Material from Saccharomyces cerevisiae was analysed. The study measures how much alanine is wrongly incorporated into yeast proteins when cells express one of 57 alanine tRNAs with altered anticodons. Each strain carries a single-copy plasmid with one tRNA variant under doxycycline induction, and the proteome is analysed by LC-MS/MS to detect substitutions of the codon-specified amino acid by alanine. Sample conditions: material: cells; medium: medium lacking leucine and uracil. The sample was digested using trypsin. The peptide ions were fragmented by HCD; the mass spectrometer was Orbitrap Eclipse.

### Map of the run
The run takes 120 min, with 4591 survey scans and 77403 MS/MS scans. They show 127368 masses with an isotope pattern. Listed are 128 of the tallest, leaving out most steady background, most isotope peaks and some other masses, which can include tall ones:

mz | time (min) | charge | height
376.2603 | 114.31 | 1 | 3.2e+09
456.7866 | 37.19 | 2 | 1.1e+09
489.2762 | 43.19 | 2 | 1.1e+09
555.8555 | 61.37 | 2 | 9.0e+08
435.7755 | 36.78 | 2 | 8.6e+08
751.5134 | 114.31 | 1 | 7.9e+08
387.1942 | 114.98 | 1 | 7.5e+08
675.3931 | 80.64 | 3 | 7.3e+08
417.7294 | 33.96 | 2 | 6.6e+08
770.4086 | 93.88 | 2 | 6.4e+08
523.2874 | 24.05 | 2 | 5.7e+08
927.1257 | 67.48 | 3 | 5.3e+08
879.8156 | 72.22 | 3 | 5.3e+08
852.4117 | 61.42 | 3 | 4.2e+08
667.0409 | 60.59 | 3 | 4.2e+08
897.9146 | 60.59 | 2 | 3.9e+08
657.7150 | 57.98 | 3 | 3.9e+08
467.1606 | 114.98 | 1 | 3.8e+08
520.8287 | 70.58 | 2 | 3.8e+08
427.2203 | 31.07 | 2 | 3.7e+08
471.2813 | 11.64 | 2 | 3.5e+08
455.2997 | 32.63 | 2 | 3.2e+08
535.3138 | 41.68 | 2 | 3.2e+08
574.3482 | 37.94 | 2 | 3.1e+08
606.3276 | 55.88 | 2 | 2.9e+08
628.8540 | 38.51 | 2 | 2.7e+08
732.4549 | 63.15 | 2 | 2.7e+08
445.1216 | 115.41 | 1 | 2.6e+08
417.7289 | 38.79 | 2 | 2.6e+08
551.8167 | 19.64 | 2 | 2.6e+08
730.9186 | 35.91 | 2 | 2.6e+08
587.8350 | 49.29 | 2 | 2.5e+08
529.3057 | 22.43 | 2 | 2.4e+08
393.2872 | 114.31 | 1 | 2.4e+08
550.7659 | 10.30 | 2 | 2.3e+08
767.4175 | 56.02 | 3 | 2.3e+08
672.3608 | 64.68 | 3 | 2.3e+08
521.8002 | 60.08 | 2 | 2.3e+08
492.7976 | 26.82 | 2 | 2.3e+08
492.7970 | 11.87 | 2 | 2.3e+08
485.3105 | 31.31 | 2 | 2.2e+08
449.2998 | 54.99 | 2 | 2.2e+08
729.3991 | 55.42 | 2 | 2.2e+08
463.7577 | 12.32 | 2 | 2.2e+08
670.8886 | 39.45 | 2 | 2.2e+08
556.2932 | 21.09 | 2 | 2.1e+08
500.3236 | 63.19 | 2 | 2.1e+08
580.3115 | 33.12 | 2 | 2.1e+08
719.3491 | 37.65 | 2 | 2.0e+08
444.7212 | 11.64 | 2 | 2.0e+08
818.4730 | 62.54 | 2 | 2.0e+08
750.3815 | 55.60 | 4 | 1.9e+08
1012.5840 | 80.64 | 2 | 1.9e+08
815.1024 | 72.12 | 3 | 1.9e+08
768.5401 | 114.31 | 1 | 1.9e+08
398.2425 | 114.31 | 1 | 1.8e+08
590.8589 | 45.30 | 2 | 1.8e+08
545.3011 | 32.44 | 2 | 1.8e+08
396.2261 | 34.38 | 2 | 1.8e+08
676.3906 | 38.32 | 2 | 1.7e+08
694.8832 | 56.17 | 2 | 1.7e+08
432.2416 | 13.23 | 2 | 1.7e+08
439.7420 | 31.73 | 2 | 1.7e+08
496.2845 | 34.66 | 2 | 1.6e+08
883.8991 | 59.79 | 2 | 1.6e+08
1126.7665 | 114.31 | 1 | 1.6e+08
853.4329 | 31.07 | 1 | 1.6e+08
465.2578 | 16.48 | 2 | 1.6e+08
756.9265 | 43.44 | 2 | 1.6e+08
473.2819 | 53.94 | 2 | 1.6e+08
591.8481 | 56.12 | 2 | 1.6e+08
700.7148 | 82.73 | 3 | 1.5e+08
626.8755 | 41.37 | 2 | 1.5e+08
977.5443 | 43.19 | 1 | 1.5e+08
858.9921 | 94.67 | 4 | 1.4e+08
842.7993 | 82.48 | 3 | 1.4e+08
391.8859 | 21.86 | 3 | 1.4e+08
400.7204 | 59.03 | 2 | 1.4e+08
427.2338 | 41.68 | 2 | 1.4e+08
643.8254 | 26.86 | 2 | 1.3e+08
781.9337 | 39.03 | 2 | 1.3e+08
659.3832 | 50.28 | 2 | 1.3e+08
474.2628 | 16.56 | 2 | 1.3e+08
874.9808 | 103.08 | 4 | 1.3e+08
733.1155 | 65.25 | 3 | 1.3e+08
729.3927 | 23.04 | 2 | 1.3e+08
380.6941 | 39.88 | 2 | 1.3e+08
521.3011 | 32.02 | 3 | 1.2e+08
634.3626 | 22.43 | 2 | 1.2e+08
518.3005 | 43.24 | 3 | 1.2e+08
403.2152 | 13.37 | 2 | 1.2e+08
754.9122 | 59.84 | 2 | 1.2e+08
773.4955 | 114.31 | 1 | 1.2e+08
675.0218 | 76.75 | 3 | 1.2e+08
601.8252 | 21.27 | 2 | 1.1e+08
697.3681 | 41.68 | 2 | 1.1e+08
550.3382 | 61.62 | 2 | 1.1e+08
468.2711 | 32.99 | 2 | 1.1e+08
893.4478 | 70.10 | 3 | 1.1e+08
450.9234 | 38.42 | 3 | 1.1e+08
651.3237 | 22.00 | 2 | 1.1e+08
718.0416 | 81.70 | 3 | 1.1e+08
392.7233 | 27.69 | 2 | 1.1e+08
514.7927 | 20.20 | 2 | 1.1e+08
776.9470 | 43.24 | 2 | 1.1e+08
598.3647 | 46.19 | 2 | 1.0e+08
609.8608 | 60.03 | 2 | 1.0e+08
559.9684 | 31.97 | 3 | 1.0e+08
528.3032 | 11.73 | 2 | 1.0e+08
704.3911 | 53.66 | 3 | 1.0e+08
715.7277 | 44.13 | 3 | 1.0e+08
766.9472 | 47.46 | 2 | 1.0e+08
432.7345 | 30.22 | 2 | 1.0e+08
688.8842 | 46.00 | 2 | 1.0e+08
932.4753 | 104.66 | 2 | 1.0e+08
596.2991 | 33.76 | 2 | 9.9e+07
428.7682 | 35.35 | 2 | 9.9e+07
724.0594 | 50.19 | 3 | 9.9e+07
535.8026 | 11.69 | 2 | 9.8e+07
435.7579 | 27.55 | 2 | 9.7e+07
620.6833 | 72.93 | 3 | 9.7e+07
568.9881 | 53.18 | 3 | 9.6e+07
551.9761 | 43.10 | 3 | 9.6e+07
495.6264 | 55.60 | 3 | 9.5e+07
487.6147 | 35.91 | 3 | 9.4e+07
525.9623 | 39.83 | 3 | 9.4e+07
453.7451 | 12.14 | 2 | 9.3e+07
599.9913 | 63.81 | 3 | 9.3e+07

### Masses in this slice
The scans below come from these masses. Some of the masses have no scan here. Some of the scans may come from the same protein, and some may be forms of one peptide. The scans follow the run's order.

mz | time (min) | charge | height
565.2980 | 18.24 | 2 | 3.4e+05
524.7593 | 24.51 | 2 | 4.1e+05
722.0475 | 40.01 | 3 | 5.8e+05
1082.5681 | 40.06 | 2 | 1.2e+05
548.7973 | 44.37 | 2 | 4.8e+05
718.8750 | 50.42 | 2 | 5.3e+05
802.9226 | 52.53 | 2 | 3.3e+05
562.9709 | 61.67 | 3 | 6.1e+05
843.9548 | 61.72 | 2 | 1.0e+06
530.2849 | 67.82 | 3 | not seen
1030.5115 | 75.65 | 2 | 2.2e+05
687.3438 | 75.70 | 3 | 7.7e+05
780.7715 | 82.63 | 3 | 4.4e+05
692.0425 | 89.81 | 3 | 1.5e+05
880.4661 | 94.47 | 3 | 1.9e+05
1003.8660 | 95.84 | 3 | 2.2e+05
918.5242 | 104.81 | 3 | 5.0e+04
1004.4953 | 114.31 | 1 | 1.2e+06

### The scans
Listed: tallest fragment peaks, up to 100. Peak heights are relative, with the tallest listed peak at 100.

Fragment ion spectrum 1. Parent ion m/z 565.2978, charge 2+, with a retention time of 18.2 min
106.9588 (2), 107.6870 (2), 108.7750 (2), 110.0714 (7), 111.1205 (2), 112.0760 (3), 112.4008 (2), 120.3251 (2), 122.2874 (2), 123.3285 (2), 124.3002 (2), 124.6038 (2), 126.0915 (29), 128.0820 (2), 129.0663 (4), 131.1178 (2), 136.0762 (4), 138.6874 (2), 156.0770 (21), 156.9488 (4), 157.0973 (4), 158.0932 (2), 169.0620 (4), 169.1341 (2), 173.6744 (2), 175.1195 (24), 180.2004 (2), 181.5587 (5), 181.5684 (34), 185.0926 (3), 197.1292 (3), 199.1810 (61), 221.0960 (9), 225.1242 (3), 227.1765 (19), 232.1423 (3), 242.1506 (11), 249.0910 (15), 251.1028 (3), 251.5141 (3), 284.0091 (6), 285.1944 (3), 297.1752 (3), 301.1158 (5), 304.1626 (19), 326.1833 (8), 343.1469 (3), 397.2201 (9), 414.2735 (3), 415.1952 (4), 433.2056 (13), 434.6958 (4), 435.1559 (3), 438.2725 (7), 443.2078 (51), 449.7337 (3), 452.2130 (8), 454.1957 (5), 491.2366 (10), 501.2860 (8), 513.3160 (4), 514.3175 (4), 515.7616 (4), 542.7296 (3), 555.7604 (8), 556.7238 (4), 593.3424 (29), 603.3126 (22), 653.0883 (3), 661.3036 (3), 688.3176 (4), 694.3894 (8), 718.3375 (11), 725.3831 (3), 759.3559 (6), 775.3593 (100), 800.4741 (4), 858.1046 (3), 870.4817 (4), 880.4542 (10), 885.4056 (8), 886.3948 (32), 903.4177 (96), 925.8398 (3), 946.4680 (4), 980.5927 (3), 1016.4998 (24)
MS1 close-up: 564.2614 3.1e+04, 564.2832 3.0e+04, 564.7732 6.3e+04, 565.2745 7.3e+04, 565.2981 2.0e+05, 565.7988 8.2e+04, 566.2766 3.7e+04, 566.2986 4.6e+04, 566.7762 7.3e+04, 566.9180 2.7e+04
Interpreted peaks:
- y6, 775.3593
- y7, 903.4177
- a2, 199.1810
- y7-H2O^2, 443.2078
- y7-NH3, 886.3948
- immonium K(ac)-NH3, 126.0915
- y1, 175.1195
- y8, 1016.4998
- y4, 603.3126
- y2, 304.1626
- b2, 227.1765
- y3, 433.2056
- y5, 718.3375
- int(LQ), 242.1506
- y7-H2O, 885.4056
- y7^2, 452.2130
- int(QGD), 301.1158
- y3-H2O, 415.1952
- y1-NH3, 158.0932
Best match: ILQGDK(+42.01)EER
Reliability: confident, 99%
Alternative assignments: none in contention
Source protein: ISWI chromatin-remodeling complex ATPase ISW1 (ISW1, P38144)

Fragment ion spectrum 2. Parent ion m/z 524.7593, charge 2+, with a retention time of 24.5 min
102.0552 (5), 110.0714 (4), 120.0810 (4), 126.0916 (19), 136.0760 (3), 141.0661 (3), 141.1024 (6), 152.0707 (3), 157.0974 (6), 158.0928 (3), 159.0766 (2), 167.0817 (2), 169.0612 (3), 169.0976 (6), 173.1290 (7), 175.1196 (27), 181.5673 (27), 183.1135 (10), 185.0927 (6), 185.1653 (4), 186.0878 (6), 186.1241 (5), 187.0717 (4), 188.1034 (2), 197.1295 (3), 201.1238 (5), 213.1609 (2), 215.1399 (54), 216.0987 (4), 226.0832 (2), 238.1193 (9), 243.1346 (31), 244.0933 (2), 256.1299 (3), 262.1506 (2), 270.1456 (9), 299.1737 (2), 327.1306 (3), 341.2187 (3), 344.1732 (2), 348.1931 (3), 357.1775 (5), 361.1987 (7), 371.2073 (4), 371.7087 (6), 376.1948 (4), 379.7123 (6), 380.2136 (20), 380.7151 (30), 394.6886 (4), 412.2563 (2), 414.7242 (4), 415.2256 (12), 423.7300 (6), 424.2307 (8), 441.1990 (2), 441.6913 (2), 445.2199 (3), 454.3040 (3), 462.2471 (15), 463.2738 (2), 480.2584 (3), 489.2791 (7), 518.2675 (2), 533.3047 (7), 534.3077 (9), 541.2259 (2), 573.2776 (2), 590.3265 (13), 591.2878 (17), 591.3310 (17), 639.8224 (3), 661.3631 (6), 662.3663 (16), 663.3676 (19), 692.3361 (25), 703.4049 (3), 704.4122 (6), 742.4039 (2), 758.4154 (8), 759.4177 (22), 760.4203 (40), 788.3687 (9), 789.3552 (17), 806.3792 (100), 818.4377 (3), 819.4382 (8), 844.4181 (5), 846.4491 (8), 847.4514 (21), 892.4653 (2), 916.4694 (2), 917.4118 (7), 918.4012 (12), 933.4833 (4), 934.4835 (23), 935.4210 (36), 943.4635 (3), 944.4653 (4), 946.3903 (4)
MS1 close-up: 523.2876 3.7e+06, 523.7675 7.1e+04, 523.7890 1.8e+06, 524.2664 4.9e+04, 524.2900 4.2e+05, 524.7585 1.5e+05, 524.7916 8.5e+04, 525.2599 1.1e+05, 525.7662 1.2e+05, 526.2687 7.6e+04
Interpreted peaks:
- y6, 806.3792
- a2, 215.1399
- y7, 935.4210
- b2, 243.1346
- y1, 175.1196
- y5, 692.3361
- y6-NH3, 789.3552
- y4, 591.2878
- y3, 462.2471
- y7-NH3, 918.4012
- y6-H2O, 788.3687
- y2, 361.1987
- y7-H2O, 917.4118
- immonium E, 102.0552
- b3, 357.1775
- y6-H2O^2, 394.6886
- y3-NH3, 445.2199
- y1-NH3, 158.0928
- y4-H2O, 573.2776
- y2-NH3, 344.1732
- b4-NH3, 441.1990
Best match: LENTETWR
Reliability: confident, 99%
Alternative assignments: none in contention
Source protein: Cytoplasmic export protein 1 (CEX1, Q12453)
Another precursor seems to contribute: LSSPATLNSR/2 at m/z 523.29, with b2 201.1238, y2 262.1506, y3 376.1948, y4 489.2791, y5 590.3265, y6 661.3631, y7 758.4154

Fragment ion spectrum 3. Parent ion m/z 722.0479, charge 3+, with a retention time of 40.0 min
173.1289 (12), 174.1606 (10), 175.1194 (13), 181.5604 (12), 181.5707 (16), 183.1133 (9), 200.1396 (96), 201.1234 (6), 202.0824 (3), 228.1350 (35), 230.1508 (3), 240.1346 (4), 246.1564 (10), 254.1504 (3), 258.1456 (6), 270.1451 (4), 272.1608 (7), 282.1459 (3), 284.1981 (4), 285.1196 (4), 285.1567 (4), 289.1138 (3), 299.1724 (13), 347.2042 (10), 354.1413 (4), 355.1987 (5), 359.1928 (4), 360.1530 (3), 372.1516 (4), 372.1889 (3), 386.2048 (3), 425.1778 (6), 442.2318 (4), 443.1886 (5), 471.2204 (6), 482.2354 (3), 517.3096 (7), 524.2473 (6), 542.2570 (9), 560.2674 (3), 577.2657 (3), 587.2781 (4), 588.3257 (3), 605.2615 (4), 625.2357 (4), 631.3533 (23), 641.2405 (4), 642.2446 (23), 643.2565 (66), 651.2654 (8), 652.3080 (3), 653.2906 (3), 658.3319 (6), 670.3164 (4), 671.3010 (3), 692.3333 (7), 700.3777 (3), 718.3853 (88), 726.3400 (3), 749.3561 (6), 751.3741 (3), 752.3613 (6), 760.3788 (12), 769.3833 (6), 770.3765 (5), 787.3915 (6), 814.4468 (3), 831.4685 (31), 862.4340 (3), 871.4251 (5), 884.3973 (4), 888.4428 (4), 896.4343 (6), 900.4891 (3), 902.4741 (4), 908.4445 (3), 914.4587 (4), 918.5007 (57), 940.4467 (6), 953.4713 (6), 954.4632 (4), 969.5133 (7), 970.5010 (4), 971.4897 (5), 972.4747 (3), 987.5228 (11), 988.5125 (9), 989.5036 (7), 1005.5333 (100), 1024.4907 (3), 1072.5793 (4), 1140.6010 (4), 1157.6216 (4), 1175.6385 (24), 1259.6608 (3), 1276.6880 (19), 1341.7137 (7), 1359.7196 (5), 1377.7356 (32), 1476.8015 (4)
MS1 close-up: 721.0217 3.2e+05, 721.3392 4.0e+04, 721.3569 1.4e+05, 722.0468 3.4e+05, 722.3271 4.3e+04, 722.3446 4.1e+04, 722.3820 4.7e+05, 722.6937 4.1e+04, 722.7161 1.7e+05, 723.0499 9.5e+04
Interpreted peaks:
- y9, 1005.5333
- a2, 200.1396
- y6, 718.3853
- y8, 918.5007
- b2, 228.1350
- y12, 1377.7356
- y7, 831.4685
- y10, 1175.6385
- y5, 631.3533
- y11, 1276.6880
- b3, 299.1724
- y1, 175.1194
- int(TV-CO), 173.1289
- y9-H2O, 987.5228
- y3, 347.2042
- y2, 246.1564
- int(TV-H2O), 183.1133
- y9-NH3, 988.5125
- y4, 517.3096
- int(TK(+42.01)), 272.1608
- b13-H2O^2, 658.3319
- b8, 787.3915
- int(TV), 201.1234
- int(K(+42.01)S), 258.1456
- b8-H2O, 769.3833
- y12-H2O, 1359.7196
- b8-NH3, 770.3765
- b10-H2O, 971.4897
- b9-NH3, 871.4251
- b7-H2O, 670.3164
- int(NK(+42.01)), 285.1567
- b6, 587.2781
- b9, 888.4428
- int(K(+42.01)S-H2O), 240.1346
- y10-H2O, 1157.6216
- y13, 1476.8015
- int(TK(+42.01)S), 359.1928
- b4, 386.2048
- b5-H2O, 482.2354
- y7-NH3, 814.4468
- y8-H2O, 900.4891
- y10^2, 588.3257
- int(SNK(+42.01)), 372.1889
- int(SN), 202.0824
- b3-NH3, 282.1459
- int(ASNS), 360.1530
- int(K(+42.01)S-CO), 230.1508
- y11-NH3, 1259.6608
- int(SNS), 289.1138
- int(TK(+42.01)-H2O), 254.1504
- b7-NH3, 671.3010
- y6-H2O, 700.3777
Best match: NIASNSTVTTK(+42.01)SSLSNK(+42.01)TAR
Reliability: probable, 90%
Alternative assignments: none in contention
Source protein: Cytoplasmic export protein 1 (CEX1, Q12453)

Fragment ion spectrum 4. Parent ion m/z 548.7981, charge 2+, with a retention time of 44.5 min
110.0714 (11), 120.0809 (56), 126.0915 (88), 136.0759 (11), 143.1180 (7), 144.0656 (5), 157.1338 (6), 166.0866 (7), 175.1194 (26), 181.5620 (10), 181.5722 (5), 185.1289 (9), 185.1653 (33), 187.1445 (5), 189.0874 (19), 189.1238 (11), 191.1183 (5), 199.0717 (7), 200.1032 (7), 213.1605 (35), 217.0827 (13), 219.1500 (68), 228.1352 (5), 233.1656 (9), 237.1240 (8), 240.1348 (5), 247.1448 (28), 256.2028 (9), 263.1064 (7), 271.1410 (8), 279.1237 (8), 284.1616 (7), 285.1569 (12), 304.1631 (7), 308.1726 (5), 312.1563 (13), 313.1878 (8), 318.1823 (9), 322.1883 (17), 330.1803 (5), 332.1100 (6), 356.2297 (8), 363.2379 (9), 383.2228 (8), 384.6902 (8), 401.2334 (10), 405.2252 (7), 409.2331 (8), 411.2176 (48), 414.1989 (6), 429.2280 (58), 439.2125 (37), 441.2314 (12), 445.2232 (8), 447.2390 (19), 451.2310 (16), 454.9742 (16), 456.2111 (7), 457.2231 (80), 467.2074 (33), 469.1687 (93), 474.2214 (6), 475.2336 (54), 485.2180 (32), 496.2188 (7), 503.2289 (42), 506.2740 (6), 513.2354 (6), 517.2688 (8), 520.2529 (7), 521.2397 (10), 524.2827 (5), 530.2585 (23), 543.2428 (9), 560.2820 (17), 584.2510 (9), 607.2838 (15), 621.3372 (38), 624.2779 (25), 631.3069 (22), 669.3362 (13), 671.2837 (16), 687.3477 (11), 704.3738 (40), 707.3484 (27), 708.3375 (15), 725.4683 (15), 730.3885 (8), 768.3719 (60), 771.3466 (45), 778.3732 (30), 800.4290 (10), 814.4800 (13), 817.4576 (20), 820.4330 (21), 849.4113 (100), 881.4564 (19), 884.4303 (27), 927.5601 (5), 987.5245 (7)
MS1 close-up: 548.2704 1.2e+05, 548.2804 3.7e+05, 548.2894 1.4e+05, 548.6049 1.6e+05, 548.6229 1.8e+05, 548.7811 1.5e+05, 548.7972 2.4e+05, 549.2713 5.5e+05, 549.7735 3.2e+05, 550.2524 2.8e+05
Interpreted peaks:
- immonium F, 120.0809
- y6, 771.3466
- b2, 213.1605
- a2, 185.1653
- y6-CH4SO, 707.3484
- y7, 884.4303
- y1, 175.1194
- y5, 624.2779
- y7-CH4SO, 820.4330
- y5-CH4SO, 560.2820
Best match: VLIFSQM(+15.99)SR
Reliability: probable, 90%
Alternative assignments: none in contention
Source protein: ISWI chromatin-remodeling complex ATPase ISW1 (ISW1, P38144) (or a close relative)
Another precursor seems to contribute: ATIHTYLATSDM(+15.99)FR/3 at m/z 548.27, with y2 322.1883, b5 524.2827, y4 584.2510, y5 671.2837, b6 687.3477, b7 800.4290

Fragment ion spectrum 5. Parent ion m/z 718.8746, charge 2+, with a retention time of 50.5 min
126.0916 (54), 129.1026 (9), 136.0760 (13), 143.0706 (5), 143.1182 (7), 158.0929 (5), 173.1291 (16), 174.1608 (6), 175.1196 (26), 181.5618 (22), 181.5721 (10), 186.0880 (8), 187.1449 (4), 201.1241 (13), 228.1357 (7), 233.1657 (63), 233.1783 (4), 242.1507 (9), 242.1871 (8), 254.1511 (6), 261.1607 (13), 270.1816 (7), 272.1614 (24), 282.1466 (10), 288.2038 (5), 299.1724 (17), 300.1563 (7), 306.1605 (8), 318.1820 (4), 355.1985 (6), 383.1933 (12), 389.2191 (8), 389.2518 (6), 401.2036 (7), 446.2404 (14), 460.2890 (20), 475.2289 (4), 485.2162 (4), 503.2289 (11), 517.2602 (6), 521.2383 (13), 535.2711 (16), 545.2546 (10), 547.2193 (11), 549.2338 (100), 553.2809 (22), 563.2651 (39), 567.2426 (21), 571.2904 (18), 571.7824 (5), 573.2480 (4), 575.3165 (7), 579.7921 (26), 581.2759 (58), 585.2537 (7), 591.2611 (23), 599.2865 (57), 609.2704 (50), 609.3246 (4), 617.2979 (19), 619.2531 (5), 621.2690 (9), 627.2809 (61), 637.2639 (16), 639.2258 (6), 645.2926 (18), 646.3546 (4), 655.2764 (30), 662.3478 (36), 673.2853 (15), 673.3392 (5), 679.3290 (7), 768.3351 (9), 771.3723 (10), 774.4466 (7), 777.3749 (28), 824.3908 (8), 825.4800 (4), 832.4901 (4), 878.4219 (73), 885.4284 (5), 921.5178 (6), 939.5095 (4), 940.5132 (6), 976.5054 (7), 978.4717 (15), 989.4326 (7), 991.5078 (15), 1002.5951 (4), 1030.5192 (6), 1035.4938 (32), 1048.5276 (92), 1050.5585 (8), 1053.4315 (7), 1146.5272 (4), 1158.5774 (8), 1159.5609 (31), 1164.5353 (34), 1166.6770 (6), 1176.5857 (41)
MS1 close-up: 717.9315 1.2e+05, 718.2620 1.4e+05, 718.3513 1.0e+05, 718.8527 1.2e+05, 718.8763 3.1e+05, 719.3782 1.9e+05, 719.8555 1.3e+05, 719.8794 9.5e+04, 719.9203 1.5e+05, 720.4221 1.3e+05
Interpreted peaks:
- y10, 1048.5276
- y8, 878.4219
- a2, 233.1657
- y11, 1176.5857
- y6, 662.3478
- y11-NH3, 1159.5609
- y7, 777.3749
- y11-H2O^2, 579.7921
- y1, 175.1196
- int(GLT), 272.1614
- y4, 460.2890
- int(IQG), 299.1724
- y9, 991.5078
- b4, 446.2404
- b2, 261.1607
- b3, 389.2191
- y11-H2O, 1158.5774
- int(DATL), 401.2036
- y5, 575.3165
- y10-H2O, 1030.5192
- y3, 389.2518
- int(GLT-H2O), 254.1511
- y2, 288.2038
- y1-NH3, 158.0929
Best match: FIQGLTDSDATLR
Reliability: confident, 99%
Alternative assignments: none in contention
Source protein: Cytoplasmic export protein 1 (CEX1, Q12453)

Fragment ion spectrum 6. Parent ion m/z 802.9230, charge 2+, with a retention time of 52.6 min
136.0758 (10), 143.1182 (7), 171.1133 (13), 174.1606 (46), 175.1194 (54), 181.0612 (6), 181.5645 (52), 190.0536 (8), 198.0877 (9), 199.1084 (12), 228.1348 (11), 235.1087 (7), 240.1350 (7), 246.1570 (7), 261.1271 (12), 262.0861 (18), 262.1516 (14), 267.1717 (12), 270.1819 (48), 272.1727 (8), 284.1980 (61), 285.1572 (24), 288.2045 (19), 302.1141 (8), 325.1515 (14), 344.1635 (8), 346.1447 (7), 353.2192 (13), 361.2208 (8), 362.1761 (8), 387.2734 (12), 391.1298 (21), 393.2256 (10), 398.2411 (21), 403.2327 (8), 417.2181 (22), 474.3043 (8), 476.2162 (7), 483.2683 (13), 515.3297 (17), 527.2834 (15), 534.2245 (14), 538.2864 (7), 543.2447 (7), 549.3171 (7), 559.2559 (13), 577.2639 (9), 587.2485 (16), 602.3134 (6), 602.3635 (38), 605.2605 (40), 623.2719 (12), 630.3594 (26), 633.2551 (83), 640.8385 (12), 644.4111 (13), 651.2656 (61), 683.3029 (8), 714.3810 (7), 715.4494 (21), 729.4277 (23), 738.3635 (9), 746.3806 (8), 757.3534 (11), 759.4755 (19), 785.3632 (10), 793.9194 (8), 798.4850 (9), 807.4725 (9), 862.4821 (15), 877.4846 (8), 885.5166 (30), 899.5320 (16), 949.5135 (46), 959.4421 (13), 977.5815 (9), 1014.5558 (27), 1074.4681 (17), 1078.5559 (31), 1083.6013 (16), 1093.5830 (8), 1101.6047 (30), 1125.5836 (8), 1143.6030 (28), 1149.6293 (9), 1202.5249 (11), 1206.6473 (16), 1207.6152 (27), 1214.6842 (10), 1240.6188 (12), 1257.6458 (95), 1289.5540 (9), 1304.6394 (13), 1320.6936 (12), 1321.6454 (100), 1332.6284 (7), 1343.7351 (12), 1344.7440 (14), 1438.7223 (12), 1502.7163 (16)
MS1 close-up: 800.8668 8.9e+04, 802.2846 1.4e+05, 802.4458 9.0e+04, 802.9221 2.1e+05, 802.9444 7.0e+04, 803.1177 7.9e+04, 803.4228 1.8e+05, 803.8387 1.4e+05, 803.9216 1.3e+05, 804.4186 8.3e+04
Interpreted peaks:
- y11, 1321.6454
- y11-CH4SO, 1257.6458
- b2, 284.1980
- y1, 175.1194
- y8, 949.5135
- y5, 602.3635
- y9, 1078.5559
- y8-CH4SO, 885.5166
- y10-CH4SO, 1143.6030
- y9-CH4SO, 1014.5558
- y10, 1207.6152
- b3, 398.2411
- y6, 715.4494
- y2, 288.2045
- y4, 515.3297
- y7, 862.4821
- b4, 527.2834
- y3, 387.2734
- b2-NH3, 267.1717
- y7-CH4SO, 798.4850
- y12^2, 746.3806
- precursor-H2O^2, 793.9194
- int(M(+15.99)LSQ), 476.2162
- immonium K(ac), 143.1182
- int(K(+42.01)NEE), 543.2447
- y12-CH4SO^2, 714.3810
Best match: IK(+42.01)NEESM(+15.99)LSQVLR
Reliability: confident, 99%
Alternative assignments: none in contention
Source protein: ISWI chromatin-remodeling complex ATPase ISW1 (ISW1, P38144)

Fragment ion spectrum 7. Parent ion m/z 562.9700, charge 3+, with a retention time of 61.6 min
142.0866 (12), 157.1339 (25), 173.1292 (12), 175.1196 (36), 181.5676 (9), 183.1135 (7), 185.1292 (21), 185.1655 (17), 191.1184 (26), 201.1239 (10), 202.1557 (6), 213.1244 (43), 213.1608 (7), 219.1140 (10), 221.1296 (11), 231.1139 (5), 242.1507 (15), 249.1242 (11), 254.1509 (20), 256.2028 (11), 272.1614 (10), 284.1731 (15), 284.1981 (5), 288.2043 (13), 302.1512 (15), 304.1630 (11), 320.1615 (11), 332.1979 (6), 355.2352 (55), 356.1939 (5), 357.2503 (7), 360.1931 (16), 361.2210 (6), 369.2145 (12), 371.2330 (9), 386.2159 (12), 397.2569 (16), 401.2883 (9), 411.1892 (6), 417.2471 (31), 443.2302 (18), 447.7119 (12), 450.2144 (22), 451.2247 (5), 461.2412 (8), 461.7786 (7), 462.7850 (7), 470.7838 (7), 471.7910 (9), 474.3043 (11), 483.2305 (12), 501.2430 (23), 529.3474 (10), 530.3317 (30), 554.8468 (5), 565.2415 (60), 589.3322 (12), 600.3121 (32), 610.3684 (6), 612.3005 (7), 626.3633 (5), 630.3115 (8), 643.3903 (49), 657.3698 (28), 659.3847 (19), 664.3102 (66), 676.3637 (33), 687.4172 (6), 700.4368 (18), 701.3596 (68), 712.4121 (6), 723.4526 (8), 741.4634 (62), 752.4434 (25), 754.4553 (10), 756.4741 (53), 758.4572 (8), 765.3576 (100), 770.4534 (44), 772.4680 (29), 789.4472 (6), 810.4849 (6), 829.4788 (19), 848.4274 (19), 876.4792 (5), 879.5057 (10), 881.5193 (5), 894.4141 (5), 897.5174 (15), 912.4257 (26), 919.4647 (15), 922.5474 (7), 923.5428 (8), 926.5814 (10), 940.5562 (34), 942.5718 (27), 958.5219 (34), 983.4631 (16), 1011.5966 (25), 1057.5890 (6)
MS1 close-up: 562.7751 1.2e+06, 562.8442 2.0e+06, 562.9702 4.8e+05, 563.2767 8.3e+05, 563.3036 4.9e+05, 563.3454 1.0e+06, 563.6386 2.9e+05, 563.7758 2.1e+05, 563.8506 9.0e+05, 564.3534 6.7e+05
Interpreted peaks:
- y1, 175.1196
- y7, 958.5219
- y3, 417.2471
- y4, 530.3317
- y6, 829.4788
- y5, 700.4368
- a2, 185.1655
- y2, 304.1630
- b6, 630.3115
- b2, 213.1608
- b6-H2O, 612.3005
- y8, 1057.5890
Best match: LVTDNSVEEK(+42.01)ILER
Reliability: probable, 90%
Alternative assignments: none in contention
Source protein: ISWI chromatin-remodeling complex ATPase ISW1 (ISW1, P38144)

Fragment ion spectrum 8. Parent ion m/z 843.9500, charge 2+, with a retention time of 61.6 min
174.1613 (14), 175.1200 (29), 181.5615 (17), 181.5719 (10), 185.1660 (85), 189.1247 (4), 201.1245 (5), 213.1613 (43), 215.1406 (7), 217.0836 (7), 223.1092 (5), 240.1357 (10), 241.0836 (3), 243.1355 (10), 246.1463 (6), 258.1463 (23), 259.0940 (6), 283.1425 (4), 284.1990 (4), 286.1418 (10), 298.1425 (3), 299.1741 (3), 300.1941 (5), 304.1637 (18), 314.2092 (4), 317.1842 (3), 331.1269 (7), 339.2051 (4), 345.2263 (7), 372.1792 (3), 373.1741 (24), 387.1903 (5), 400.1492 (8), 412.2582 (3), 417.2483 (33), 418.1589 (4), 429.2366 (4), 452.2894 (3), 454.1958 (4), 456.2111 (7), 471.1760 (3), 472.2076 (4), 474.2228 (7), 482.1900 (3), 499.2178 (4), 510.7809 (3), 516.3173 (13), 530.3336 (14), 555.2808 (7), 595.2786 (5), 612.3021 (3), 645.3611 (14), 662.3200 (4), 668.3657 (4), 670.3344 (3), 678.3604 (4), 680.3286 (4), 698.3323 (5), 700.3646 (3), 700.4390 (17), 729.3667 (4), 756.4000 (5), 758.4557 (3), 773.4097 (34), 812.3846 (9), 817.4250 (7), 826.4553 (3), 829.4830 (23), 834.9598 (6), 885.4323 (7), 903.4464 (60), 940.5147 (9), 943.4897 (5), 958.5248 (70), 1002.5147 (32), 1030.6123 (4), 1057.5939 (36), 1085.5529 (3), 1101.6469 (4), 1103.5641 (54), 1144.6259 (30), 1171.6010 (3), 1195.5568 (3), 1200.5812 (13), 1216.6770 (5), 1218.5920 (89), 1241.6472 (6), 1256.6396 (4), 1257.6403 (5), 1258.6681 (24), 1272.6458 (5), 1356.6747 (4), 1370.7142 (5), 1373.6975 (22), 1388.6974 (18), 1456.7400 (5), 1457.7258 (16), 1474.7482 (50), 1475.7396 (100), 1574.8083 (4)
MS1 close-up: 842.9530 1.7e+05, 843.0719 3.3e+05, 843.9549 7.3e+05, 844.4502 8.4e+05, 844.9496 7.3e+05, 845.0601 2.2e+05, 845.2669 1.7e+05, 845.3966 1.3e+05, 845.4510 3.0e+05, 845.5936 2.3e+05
Same neutral mass as scan 7, at another charge and at about the same time. Shared peaks include scan 7's y1, y2, y3, y4, y5, y6, y7 and y8.
Interpreted peaks:
- a2, 185.1660
- y7, 958.5248
- y12, 1474.7482
- b2, 213.1613
- y8, 1057.5939
- y3, 417.2483
- y9, 1144.6259
- y1, 175.1200
- y10, 1258.6681
- y6, 829.4830
- y11, 1373.6975
- y2, 304.1637
- y5, 700.4390
- y12-NH3, 1457.7258
- y4, 530.3336
- int(LE), 243.1355
- y7-H2O, 940.5147
- int(TD), 217.0836
- int(TDN), 331.1269
- int(LE-CO), 215.1406
- y10-NH3, 1241.6472
- int(EE), 259.0940
- int(VT), 201.1245
- y12-H2O, 1456.7400
- int(K(+42.01)I), 284.1990
- y12-NH3^2, 729.3667
- int(TDNS), 418.1589
- y11-NH3, 1356.6747
- b4, 429.2366
- b3, 314.2092
- int(EE-H2O), 241.0836
- b6-H2O, 612.3021
Best match: LVTDNSVEEK(+42.01)ILER
Reliability: confident, 99%
Alternative assignments: none in contention
Source protein: ISWI chromatin-remodeling complex ATPase ISW1 (ISW1, P38144)

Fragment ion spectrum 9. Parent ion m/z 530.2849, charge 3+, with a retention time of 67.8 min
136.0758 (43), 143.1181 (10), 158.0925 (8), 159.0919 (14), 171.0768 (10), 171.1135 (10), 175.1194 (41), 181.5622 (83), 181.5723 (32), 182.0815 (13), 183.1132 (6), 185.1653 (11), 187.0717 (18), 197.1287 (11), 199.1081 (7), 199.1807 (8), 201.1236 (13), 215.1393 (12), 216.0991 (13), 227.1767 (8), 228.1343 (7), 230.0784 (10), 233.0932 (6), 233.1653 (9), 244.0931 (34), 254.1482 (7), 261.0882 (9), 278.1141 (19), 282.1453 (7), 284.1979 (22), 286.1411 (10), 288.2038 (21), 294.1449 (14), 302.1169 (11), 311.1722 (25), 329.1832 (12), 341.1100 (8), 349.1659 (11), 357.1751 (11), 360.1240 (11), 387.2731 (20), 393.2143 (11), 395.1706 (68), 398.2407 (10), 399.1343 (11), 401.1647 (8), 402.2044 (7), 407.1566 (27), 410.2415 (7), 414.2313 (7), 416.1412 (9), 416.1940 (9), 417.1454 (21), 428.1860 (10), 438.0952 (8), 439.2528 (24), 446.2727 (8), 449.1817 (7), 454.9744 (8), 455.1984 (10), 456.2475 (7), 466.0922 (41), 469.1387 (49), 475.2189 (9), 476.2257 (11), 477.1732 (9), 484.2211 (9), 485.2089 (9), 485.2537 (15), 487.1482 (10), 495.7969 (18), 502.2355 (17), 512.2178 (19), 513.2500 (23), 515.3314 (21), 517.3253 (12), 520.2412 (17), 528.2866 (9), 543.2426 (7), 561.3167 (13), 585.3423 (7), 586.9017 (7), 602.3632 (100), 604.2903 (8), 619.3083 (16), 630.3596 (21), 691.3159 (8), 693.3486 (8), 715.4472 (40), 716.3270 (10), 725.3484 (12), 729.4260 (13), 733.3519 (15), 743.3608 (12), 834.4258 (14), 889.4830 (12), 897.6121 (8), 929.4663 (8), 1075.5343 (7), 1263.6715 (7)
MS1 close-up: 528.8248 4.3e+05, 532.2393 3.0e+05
Compared with scan 6, this peptide measures about 16.00 Da lighter. The peaks in common include scan 6's b2, b3, y1, y2, y3, y4, y5 and y6.
Interpreted peaks:
- y5, 602.3632
- y1, 175.1194
- y6, 715.4472
- b2, 284.1979
- y4, 515.3314
- y2, 288.2038
- y3, 387.2731
- b6, 743.3608
- b6-H2O, 725.3484
- b3, 398.2407
- immonium K(ac), 143.1181
- y1-NH3, 158.0925
- y5-NH3, 585.3423
Best match: IK(+42.01)NEESMLSQVLR
Reliability: confident, 98%
Alternative assignments: none in contention
Source protein: ISWI chromatin-remodeling complex ATPase ISW1 (ISW1, P38144)

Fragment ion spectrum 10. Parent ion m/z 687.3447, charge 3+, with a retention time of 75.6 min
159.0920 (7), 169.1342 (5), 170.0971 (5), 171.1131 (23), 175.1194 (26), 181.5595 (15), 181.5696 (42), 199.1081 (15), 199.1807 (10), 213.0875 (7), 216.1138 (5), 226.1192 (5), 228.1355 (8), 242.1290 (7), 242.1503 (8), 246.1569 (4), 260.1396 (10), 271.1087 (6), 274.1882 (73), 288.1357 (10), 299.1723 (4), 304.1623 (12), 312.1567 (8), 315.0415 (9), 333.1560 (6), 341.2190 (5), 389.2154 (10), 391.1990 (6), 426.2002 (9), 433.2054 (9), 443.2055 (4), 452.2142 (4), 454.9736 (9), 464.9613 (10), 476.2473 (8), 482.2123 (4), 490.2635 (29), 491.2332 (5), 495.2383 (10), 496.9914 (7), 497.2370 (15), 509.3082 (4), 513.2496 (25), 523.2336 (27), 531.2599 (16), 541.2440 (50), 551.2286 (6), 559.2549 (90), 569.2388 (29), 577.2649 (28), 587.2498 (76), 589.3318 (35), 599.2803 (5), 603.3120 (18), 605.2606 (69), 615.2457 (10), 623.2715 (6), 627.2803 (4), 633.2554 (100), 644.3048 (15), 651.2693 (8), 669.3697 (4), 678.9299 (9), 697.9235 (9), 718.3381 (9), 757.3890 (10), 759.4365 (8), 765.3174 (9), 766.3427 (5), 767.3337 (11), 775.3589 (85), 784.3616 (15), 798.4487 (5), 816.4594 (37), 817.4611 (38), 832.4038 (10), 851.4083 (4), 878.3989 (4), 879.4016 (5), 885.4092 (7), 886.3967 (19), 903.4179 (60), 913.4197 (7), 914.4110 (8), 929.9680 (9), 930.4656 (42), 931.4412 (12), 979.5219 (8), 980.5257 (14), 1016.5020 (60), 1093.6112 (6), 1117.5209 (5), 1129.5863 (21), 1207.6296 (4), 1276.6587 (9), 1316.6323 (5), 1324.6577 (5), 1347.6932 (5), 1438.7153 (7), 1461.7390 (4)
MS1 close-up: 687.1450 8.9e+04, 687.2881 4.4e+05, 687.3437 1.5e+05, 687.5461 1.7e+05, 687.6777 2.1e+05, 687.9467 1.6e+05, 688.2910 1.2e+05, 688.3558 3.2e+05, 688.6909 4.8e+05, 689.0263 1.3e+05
Relative to scan 1, the neutral mass is about 930.43 Da heavier. Recurring here: scan 1's y2, y3, y4, y5, y6, y7, y7^2 and y8.
Interpreted peaks:
- y6, 775.3589
- y7, 903.4179
- y8, 1016.5020
- y1, 175.1194
- y9, 1129.5863
- y7-NH3, 886.3967
- y4, 603.3120
- int(PDVNAF), 644.3048
- b7, 784.3616
- int(PDVNA), 497.2370
- y2, 304.1623
- b8, 931.4412
- b7-NH3, 767.3337
- b2, 288.1357
- a2, 260.1396
- y5, 718.3381
- y3, 433.2054
- int(PDVN), 426.2002
- y10, 1276.6587
- int(PDV), 312.1567
- b8-NH3, 914.4110
- b8-H2O, 913.4197
- immonium W, 159.0920
- y7-H2O, 885.4092
- int(NAF), 333.1560
- y11, 1347.6932
- b5, 599.2803
- y7^2, 452.2142
- int(LQG), 299.1723
- y12, 1461.7390
- y7-H2O^2, 443.2055
Best match: WTPDVNAFILQGDK(+42.01)EER
Reliability: confident, 99%
Alternative assignments: none in contention
Source protein: ISWI chromatin-remodeling complex ATPase ISW1 (ISW1, P38144)

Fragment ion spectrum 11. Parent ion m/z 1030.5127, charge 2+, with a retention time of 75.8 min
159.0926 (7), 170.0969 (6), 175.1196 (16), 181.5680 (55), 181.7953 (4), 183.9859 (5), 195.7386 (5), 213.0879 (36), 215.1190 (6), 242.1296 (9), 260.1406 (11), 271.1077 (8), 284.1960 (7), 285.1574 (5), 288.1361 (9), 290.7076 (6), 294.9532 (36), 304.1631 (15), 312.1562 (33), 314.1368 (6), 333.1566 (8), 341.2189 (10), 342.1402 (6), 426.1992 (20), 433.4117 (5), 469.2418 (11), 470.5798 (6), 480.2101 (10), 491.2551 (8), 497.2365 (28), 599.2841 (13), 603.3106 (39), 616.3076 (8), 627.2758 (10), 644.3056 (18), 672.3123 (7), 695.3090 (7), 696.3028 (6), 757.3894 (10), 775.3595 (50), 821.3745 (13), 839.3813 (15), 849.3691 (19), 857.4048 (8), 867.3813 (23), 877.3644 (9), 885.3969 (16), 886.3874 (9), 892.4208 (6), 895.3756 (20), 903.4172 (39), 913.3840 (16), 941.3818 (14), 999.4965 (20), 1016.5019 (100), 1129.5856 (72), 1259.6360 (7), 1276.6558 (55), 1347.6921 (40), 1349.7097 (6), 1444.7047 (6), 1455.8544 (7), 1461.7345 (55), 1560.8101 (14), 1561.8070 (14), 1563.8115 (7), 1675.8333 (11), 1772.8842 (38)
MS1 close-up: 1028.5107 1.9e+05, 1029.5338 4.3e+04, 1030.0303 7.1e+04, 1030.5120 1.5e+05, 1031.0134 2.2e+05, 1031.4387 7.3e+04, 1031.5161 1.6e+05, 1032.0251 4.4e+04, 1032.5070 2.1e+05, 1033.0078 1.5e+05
Same neutral mass as scan 10, in a different charge state and at about the same time. The peaks in common include that scan's y4, y6, y7, y8, y9, y10, y11 and y12.
Interpreted peaks:
- y8, 1016.5019
- y9, 1129.5856
- y10, 1276.6558
- y12, 1461.7345
- y6, 775.3595
- y11, 1347.6921
- y4, 603.3106
- y7, 903.4172
- y15, 1772.8842
- int(PD), 213.0879
- int(PDV), 312.1562
- int(PDVNA), 497.2365
- int(PDVN), 426.1992
- int(PDVNAF), 644.3056
- y1, 175.1196
- y2, 304.1631
- y13 iso1, 1561.8070
- y13, 1560.8101
- b5, 599.2841
- y14, 1675.8333
- a2, 260.1406
- y7-NH3, 886.3874
- b2, 288.1361
- int(NAF), 333.1566
- immonium W, 159.0926
- y10-NH3, 1259.6360
- b6-H2O, 695.3090
- y12-NH3, 1444.7047
- b6-NH3, 696.3028
- int(TPD), 314.1368
- int(VNA), 285.1574
Best match: WTPDVNAFILQGDK(+42.01)EER
Reliability: confident, 99%
Alternative assignments: none in contention
Source protein: ISWI chromatin-remodeling complex ATPase ISW1 (ISW1, P38144)

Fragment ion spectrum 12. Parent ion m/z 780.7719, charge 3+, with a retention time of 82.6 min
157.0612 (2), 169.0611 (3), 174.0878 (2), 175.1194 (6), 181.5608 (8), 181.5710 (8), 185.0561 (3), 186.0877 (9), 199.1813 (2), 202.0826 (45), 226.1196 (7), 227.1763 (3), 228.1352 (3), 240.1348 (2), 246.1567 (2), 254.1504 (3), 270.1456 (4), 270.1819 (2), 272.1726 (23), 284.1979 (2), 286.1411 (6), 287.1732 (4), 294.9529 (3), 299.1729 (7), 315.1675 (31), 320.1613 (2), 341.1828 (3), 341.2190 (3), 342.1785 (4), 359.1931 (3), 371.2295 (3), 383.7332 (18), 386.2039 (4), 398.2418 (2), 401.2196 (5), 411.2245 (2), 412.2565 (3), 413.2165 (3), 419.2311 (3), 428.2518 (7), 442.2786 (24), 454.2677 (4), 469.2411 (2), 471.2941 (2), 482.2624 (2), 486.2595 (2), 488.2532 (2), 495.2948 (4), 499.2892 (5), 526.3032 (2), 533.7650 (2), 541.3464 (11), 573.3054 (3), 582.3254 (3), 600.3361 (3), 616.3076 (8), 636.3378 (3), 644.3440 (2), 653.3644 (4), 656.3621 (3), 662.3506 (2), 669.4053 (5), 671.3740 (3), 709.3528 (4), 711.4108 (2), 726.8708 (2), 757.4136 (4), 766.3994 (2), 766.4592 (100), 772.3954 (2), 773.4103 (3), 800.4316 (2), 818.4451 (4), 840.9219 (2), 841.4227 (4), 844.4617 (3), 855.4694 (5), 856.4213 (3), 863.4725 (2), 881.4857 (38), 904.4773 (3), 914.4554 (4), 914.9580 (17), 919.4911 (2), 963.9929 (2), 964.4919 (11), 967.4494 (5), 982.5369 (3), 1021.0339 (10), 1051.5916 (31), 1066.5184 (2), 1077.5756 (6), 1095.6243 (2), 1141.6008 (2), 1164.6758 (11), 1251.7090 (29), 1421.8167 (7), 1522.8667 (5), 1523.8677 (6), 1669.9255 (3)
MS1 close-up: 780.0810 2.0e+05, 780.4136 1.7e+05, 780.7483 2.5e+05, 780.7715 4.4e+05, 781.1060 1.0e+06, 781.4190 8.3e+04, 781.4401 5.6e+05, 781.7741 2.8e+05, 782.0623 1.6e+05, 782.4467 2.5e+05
Interpreted peaks:
- y6, 766.4592
- b2, 202.0826
- y7, 881.4857
- y8, 1051.5916
- b3, 315.1675
- y10, 1251.7090
- y3, 442.2786
- y2, 272.1726
- y6^2, 383.7332
- y4, 541.3464
- y9, 1164.6758
- int(PQ), 226.1196
- y11, 1421.8167
- b4, 428.2518
- int(K(+42.01)D), 286.1411
- y12 iso1, 1523.8677
- y1, 175.1194
- y12, 1522.8667
- b5, 499.2892
- int(FTK(+42.01)-H2O), 401.2196
- y5, 669.4053
- b7-H2O, 653.3644
- a3, 287.1732
- int(PQVK(+42.01)), 495.2948
- b8, 818.4451
- int(IL), 227.1763
- b2-NH3, 185.0561
- b6-H2O, 582.3254
- b7, 671.3740
- int(TK(+42.01)S), 359.1931
- int(NI), 228.1352
- int(TK(+42.01)S-H2O), 341.1828
- b6, 600.3361
- int(NILA), 412.2565
- int(NIL), 341.2190
- y13, 1669.9255
- int(K(+42.01)SL), 371.2295
- int(FTK(+42.01)), 419.2311
- int(SLK(+42.01)D), 486.2595
- a2, 174.0878
- int(LK(+42.01)), 284.1979
- y8^2, 526.3032
- b4-NH3, 411.2245
- b5-NH3, 482.2624
- y7-H2O, 863.4725
- int(IL-CO), 199.1813
- b9, 919.4911
- a5, 471.2941
- y11^2, 711.4108
- b8-H2O, 800.4316
- int(QVK(+42.01)), 398.2418
- int(VK(+42.01)), 270.1819
- int(TAF), 320.1613
Best match: SNILATAFTK(+42.01)SLK(+42.01)DPQVK(+42.01)PR
Reliability: probable, 90%
Alternative assignments: none in contention
Source protein: Cytoplasmic export protein 1 (CEX1, Q12453)

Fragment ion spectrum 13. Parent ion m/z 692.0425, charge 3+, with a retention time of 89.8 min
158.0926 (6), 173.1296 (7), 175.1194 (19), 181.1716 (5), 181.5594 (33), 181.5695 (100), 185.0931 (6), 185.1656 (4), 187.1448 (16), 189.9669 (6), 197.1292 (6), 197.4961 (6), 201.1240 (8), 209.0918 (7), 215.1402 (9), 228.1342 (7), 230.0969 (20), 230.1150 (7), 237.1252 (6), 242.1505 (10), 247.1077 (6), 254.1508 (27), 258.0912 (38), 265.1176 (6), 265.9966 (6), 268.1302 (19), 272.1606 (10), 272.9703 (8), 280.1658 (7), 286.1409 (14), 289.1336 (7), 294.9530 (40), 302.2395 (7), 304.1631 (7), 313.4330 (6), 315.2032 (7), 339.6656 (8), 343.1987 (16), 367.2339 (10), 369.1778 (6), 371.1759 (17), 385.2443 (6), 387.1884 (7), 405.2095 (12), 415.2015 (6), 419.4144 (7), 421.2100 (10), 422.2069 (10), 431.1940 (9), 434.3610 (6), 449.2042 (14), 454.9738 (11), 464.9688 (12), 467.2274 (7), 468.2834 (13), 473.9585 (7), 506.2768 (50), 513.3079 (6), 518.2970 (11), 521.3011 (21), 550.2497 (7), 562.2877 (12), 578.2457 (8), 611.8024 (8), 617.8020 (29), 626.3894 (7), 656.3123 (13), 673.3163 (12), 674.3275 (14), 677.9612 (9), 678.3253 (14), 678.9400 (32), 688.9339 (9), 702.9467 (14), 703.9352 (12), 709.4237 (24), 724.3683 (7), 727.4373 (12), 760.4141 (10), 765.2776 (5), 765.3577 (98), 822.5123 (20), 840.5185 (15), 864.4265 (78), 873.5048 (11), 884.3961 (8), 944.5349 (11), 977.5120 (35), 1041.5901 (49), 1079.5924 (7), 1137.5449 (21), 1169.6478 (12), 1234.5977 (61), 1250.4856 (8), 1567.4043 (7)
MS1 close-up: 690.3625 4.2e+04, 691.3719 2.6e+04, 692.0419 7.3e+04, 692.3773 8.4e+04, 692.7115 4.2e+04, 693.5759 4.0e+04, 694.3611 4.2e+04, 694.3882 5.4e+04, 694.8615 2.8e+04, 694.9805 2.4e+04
Interpreted peaks:
- y6, 765.3577
- y7, 864.4265
- y10, 1234.5977
- y8, 977.5120
- y10^2, 617.8020
- b6-H2O, 709.4237
- y9, 1137.5449
- b7-H2O, 822.5123
- y1, 175.1194
- int(IPC(+57.02)), 371.1759
- b3, 343.1987
- b7, 840.5185
- y5, 678.3253
- b6, 727.4373
- y3, 405.2095
- y4, 518.2970
- b2, 242.1505
- int(TLK(+42.01)-H2O), 367.2339
- y5^2, 339.6656
- y2, 304.1631
- a3, 315.2032
- b9-H2O, 1079.5924
- b5, 626.3894
- int(TLK(+42.01)), 385.2443
- int(QTLK(+42.01)), 513.3079
- y1-NH3, 158.0926
Best match: LQTLK(+42.01)TIPC(+57.02)IVSC(+57.02)LTER
Reliability: confident, 99%
Alternative assignments: none in contention
Source protein: Cytoplasmic export protein 1 (CEX1, Q12453)

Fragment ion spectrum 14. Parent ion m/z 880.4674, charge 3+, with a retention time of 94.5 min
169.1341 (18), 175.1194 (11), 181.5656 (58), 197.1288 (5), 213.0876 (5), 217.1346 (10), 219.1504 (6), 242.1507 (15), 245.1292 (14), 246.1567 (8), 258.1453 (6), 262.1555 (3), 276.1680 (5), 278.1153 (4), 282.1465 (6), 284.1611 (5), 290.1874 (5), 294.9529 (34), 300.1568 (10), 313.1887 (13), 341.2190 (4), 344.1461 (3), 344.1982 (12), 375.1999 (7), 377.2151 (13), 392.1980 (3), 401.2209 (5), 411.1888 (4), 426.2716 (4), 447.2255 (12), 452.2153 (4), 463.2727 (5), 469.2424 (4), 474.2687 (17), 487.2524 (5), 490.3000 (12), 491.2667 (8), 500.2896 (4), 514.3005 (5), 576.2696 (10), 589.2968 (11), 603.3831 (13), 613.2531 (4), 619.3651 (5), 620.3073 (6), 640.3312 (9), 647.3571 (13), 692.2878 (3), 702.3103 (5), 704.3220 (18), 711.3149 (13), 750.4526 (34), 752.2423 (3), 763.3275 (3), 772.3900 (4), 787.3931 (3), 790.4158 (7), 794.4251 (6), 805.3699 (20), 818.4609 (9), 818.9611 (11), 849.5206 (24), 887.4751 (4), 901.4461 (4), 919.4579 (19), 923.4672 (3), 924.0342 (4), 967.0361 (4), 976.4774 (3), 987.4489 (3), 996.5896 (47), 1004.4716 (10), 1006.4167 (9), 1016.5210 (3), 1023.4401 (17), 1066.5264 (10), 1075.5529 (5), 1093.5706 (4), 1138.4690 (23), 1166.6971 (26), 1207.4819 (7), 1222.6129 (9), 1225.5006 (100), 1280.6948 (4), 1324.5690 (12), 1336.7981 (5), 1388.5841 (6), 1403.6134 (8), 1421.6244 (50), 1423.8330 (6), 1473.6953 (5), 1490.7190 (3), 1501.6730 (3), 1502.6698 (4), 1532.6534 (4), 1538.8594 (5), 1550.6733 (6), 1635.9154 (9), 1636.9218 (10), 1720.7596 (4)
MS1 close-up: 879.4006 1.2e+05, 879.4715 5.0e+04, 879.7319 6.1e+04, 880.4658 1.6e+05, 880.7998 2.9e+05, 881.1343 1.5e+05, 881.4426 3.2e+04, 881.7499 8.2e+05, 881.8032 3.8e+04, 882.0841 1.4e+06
Interpreted peaks:
- y8, 996.5896
- y6, 750.4526
- y9, 1166.6971
- y7, 849.5206
- b2, 242.1507
- y5, 603.3831
- y3, 377.2151
- b3, 313.1887
- y4, 490.3000
- y13^2 iso1, 818.9611
- y1, 175.1194
- y13 iso1, 1636.9218
- b9, 1004.4716
- int(AID), 300.1568
- y13, 1635.9154
- y13^2, 818.4609
- int(PDSK(+42.01)K(+42.01)), 640.3312
- y11, 1423.8330
- b13, 1473.6953
- y12, 1538.8594
- b18^2, 1075.5529
- y2, 276.1680
- y10, 1336.7981
- b4, 426.2716
- int(IDD), 344.1461
- b9-NH3, 987.4489
- a9, 976.4774
Best match: IQAIDDYNAPDSK(+42.01)K(+42.01)FVFLLTTR
Reliability: probable, 90%
Alternative assignments: none in contention
Source protein: ISWI chromatin-remodeling complex ATPase ISW1 (ISW1, P38144)

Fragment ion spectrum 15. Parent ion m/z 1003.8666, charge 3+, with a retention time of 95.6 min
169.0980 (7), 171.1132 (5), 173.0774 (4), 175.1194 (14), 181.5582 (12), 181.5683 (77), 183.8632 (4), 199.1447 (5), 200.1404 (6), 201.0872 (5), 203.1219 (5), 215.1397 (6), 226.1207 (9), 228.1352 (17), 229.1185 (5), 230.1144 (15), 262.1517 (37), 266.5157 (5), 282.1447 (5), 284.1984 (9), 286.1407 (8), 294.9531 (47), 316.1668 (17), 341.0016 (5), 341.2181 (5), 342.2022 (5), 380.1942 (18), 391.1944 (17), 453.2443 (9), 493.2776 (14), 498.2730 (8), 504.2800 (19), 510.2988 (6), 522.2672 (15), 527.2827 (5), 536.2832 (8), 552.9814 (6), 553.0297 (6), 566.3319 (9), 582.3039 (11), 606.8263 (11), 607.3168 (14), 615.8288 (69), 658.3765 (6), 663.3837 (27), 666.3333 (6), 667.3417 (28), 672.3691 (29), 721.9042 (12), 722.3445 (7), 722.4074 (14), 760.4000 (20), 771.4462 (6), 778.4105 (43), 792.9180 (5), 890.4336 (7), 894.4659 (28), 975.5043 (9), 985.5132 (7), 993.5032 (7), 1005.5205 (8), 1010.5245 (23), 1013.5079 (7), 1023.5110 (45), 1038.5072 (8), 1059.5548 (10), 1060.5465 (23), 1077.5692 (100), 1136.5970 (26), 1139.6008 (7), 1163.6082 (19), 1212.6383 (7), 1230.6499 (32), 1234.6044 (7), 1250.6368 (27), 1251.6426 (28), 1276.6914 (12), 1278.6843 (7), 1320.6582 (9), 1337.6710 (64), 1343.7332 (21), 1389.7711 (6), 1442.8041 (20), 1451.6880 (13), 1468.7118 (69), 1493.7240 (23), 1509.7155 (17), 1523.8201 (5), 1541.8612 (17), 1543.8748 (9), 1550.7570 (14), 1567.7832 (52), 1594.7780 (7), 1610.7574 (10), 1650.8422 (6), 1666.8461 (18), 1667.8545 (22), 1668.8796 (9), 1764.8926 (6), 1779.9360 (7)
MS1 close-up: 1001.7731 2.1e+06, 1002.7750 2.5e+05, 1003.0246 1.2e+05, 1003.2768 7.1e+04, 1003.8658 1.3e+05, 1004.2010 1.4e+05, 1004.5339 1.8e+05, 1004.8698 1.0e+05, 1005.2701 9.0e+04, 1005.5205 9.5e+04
Interpreted peaks:
- b10^2, 615.8288
- y12, 1468.7118
- y11, 1337.6710
- y13, 1567.7832
- y8, 1023.5110
- b6, 778.4105
- y2, 262.1517
- b10, 1230.6499
- b11^2, 672.3691
- y10 iso1, 1251.6426
- y7, 894.4659
- y5, 667.3417
- b5, 663.3837
- y10, 1250.6368
- y9, 1136.5970
- b9, 1060.5465
- y14 iso1, 1667.8545
- b11, 1343.7332
- b12, 1442.8041
- b6-H2O, 760.4000
- b20-NH3^2, 1163.6082
- y4, 504.2800
- b3, 380.1942
- y14, 1666.8461
- y3, 391.1944
- b13, 1541.8612
- int(GK(+42.01)), 228.1352
- b9-NH3^2, 522.2672
- y13-NH3, 1550.7570
- b4, 493.2776
- b12^2 iso1, 722.4074
- y1, 175.1194
- b10-NH3^2, 607.3168
- y12-NH3, 1451.6880
- b12^2, 721.9042
- b10-H2O^2, 606.8263
- y18-NH3^2, 1059.5548
- int(PQGK(+42.01)), 453.2443
- int(IK(+42.01)), 284.1984
- int(PQGK(+42.01)L), 566.3319
- int(PQ), 226.1207
- int(HIK(+42.01)D), 536.2832
- int(K(+42.01)D), 286.1407
- y15, 1779.9360
- b8-H2O, 985.5132
- b10-H2O, 1212.6383
- int(GK(+42.01)-CO), 200.1404
- b13^2, 771.4462
- a2, 215.1397
- int(GK(+42.01)L), 341.2181
- int(VV), 199.1447
Best match: ELHIK(+42.01)DPQGK(+42.01)LVVMSNLENLYLESR
Reliability: probable, 90%
Alternative assignments: none in contention
Source protein: Cytoplasmic export protein 1 (CEX1, Q12453)

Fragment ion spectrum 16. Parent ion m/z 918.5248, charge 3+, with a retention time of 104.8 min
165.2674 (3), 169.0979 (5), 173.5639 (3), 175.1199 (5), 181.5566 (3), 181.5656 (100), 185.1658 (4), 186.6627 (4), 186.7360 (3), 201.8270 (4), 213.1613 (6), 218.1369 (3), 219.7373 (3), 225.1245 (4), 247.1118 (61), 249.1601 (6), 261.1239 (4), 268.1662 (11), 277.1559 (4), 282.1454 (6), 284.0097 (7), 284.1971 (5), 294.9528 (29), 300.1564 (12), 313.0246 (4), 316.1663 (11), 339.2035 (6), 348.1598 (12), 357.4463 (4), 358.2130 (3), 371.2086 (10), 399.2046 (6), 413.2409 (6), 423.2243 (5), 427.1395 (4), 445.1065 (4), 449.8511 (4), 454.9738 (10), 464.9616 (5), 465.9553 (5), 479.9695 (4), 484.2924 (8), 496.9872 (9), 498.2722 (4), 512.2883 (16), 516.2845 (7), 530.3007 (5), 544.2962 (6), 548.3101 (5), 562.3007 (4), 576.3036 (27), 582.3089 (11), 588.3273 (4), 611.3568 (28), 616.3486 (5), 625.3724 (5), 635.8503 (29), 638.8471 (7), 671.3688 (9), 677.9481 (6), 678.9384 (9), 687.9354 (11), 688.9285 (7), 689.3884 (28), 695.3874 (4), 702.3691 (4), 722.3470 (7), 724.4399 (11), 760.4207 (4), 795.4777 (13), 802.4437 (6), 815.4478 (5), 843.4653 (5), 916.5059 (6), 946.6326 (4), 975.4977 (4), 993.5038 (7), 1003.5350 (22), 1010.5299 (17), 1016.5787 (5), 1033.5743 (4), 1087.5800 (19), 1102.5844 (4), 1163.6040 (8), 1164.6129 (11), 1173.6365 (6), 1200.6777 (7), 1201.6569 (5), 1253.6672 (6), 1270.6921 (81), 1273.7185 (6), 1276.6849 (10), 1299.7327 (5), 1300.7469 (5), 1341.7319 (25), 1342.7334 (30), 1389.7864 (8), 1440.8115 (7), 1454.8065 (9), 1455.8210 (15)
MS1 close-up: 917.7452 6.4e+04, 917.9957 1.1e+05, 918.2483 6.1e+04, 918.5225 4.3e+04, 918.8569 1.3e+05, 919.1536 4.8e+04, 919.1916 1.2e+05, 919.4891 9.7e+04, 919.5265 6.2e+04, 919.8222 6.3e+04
Interpreted peaks:
- y10, 1270.6921
- y11 iso1, 1342.7334
- y10^2, 635.8503
- int(PGPFLV), 611.3568
- b5, 689.3884
- b4, 576.3036
- y11, 1341.7319
- y8, 1003.5350
- b9, 1087.5800
- int(PGPFL), 512.2883
- y12 iso1, 1455.8210
- int(IPG), 268.1662
- y12, 1454.8065
- y11^2, 671.3688
- b10, 1200.6777
- y9, 1173.6365
- int(APK(+42.01)), 339.2035
- y7, 916.5059
- int(PGPF), 399.2046
- int(IEK(+42.01)), 413.2409
- a2, 249.1601
- y10-NH3, 1253.6672
- b9^2, 544.2962
- a4, 548.3101
- y1, 175.1199
- b11 iso1, 1300.7469
- b11, 1299.7327
- int(VIA), 284.1971
- b7, 843.4653
- y6, 815.4478
- b2, 277.1559
- y4, 588.3273
- y5, 702.3691
- int(PFL), 358.2130
Best match: YIEK(+42.01)IPGPFLVIAPK(+42.01)STLNNWLR
Reliability: probable, 85%
Alternative assignments: anything else, unlikely, 15%
Source protein: ISWI chromatin-remodeling complex ATPase ISW1 (ISW1, P38144)

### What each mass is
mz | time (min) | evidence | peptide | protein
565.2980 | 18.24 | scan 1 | ILQGDK(+42.01)EER | ISW1
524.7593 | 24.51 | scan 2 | LENTETWR | CEX1
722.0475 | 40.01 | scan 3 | NIASNSTVTTK(+42.01)SSLSNK(+42.01)TAR | CEX1
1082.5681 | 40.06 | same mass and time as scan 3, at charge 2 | NIASNSTVTTK(+42.01)SSLSNK(+42.01)TAR | CEX1
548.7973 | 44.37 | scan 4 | VLIFSQM(+15.99)SR | ISW1 (or a close relative)
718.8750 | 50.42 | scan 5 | FIQGLTDSDATLR | CEX1
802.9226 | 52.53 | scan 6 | IK(+42.01)NEESM(+15.99)LSQVLR | ISW1
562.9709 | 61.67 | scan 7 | LVTDNSVEEK(+42.01)ILER | ISW1
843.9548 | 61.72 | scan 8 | LVTDNSVEEK(+42.01)ILER | ISW1
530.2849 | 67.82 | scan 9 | IK(+42.01)NEESMLSQVLR | ISW1
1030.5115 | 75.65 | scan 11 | WTPDVNAFILQGDK(+42.01)EER | ISW1
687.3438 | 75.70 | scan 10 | WTPDVNAFILQGDK(+42.01)EER | ISW1
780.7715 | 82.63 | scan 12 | SNILATAFTK(+42.01)SLK(+42.01)DPQVK(+42.01)PR | CEX1
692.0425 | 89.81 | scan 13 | LQTLK(+42.01)TIPC(+57.02)IVSC(+57.02)LTER | CEX1
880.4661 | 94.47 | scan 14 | IQAIDDYNAPDSK(+42.01)K(+42.01)FVFLLTTR | ISW1
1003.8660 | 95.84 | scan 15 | ELHIK(+42.01)DPQGK(+42.01)LVVMSNLENLYLESR | CEX1
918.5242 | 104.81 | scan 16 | YIEK(+42.01)IPGPFLVIAPK(+42.01)STLNNWLR | ISW1
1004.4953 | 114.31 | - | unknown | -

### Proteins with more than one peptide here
- Scans 1, 4, 6, 7, 8, 9, 10, 11, 14 and 16: 7 peptides of ISWI chromatin-remodeling complex ATPase ISW1 (ISW1, P38144). These scans cover residues 240-262, 267-283, 329-341, 521-529, 558-579 and 626-639 of its 1129 residues. 1 of the peptides could also come from a close relative.
- Scans 2, 3, 5, 12, 13 and 15: 6 peptides of Cytoplasmic export protein 1 (CEX1, Q12453). These scans cover residues 233-240, 253-277, 389-418, 462-481 and 709-728 of its 761 residues.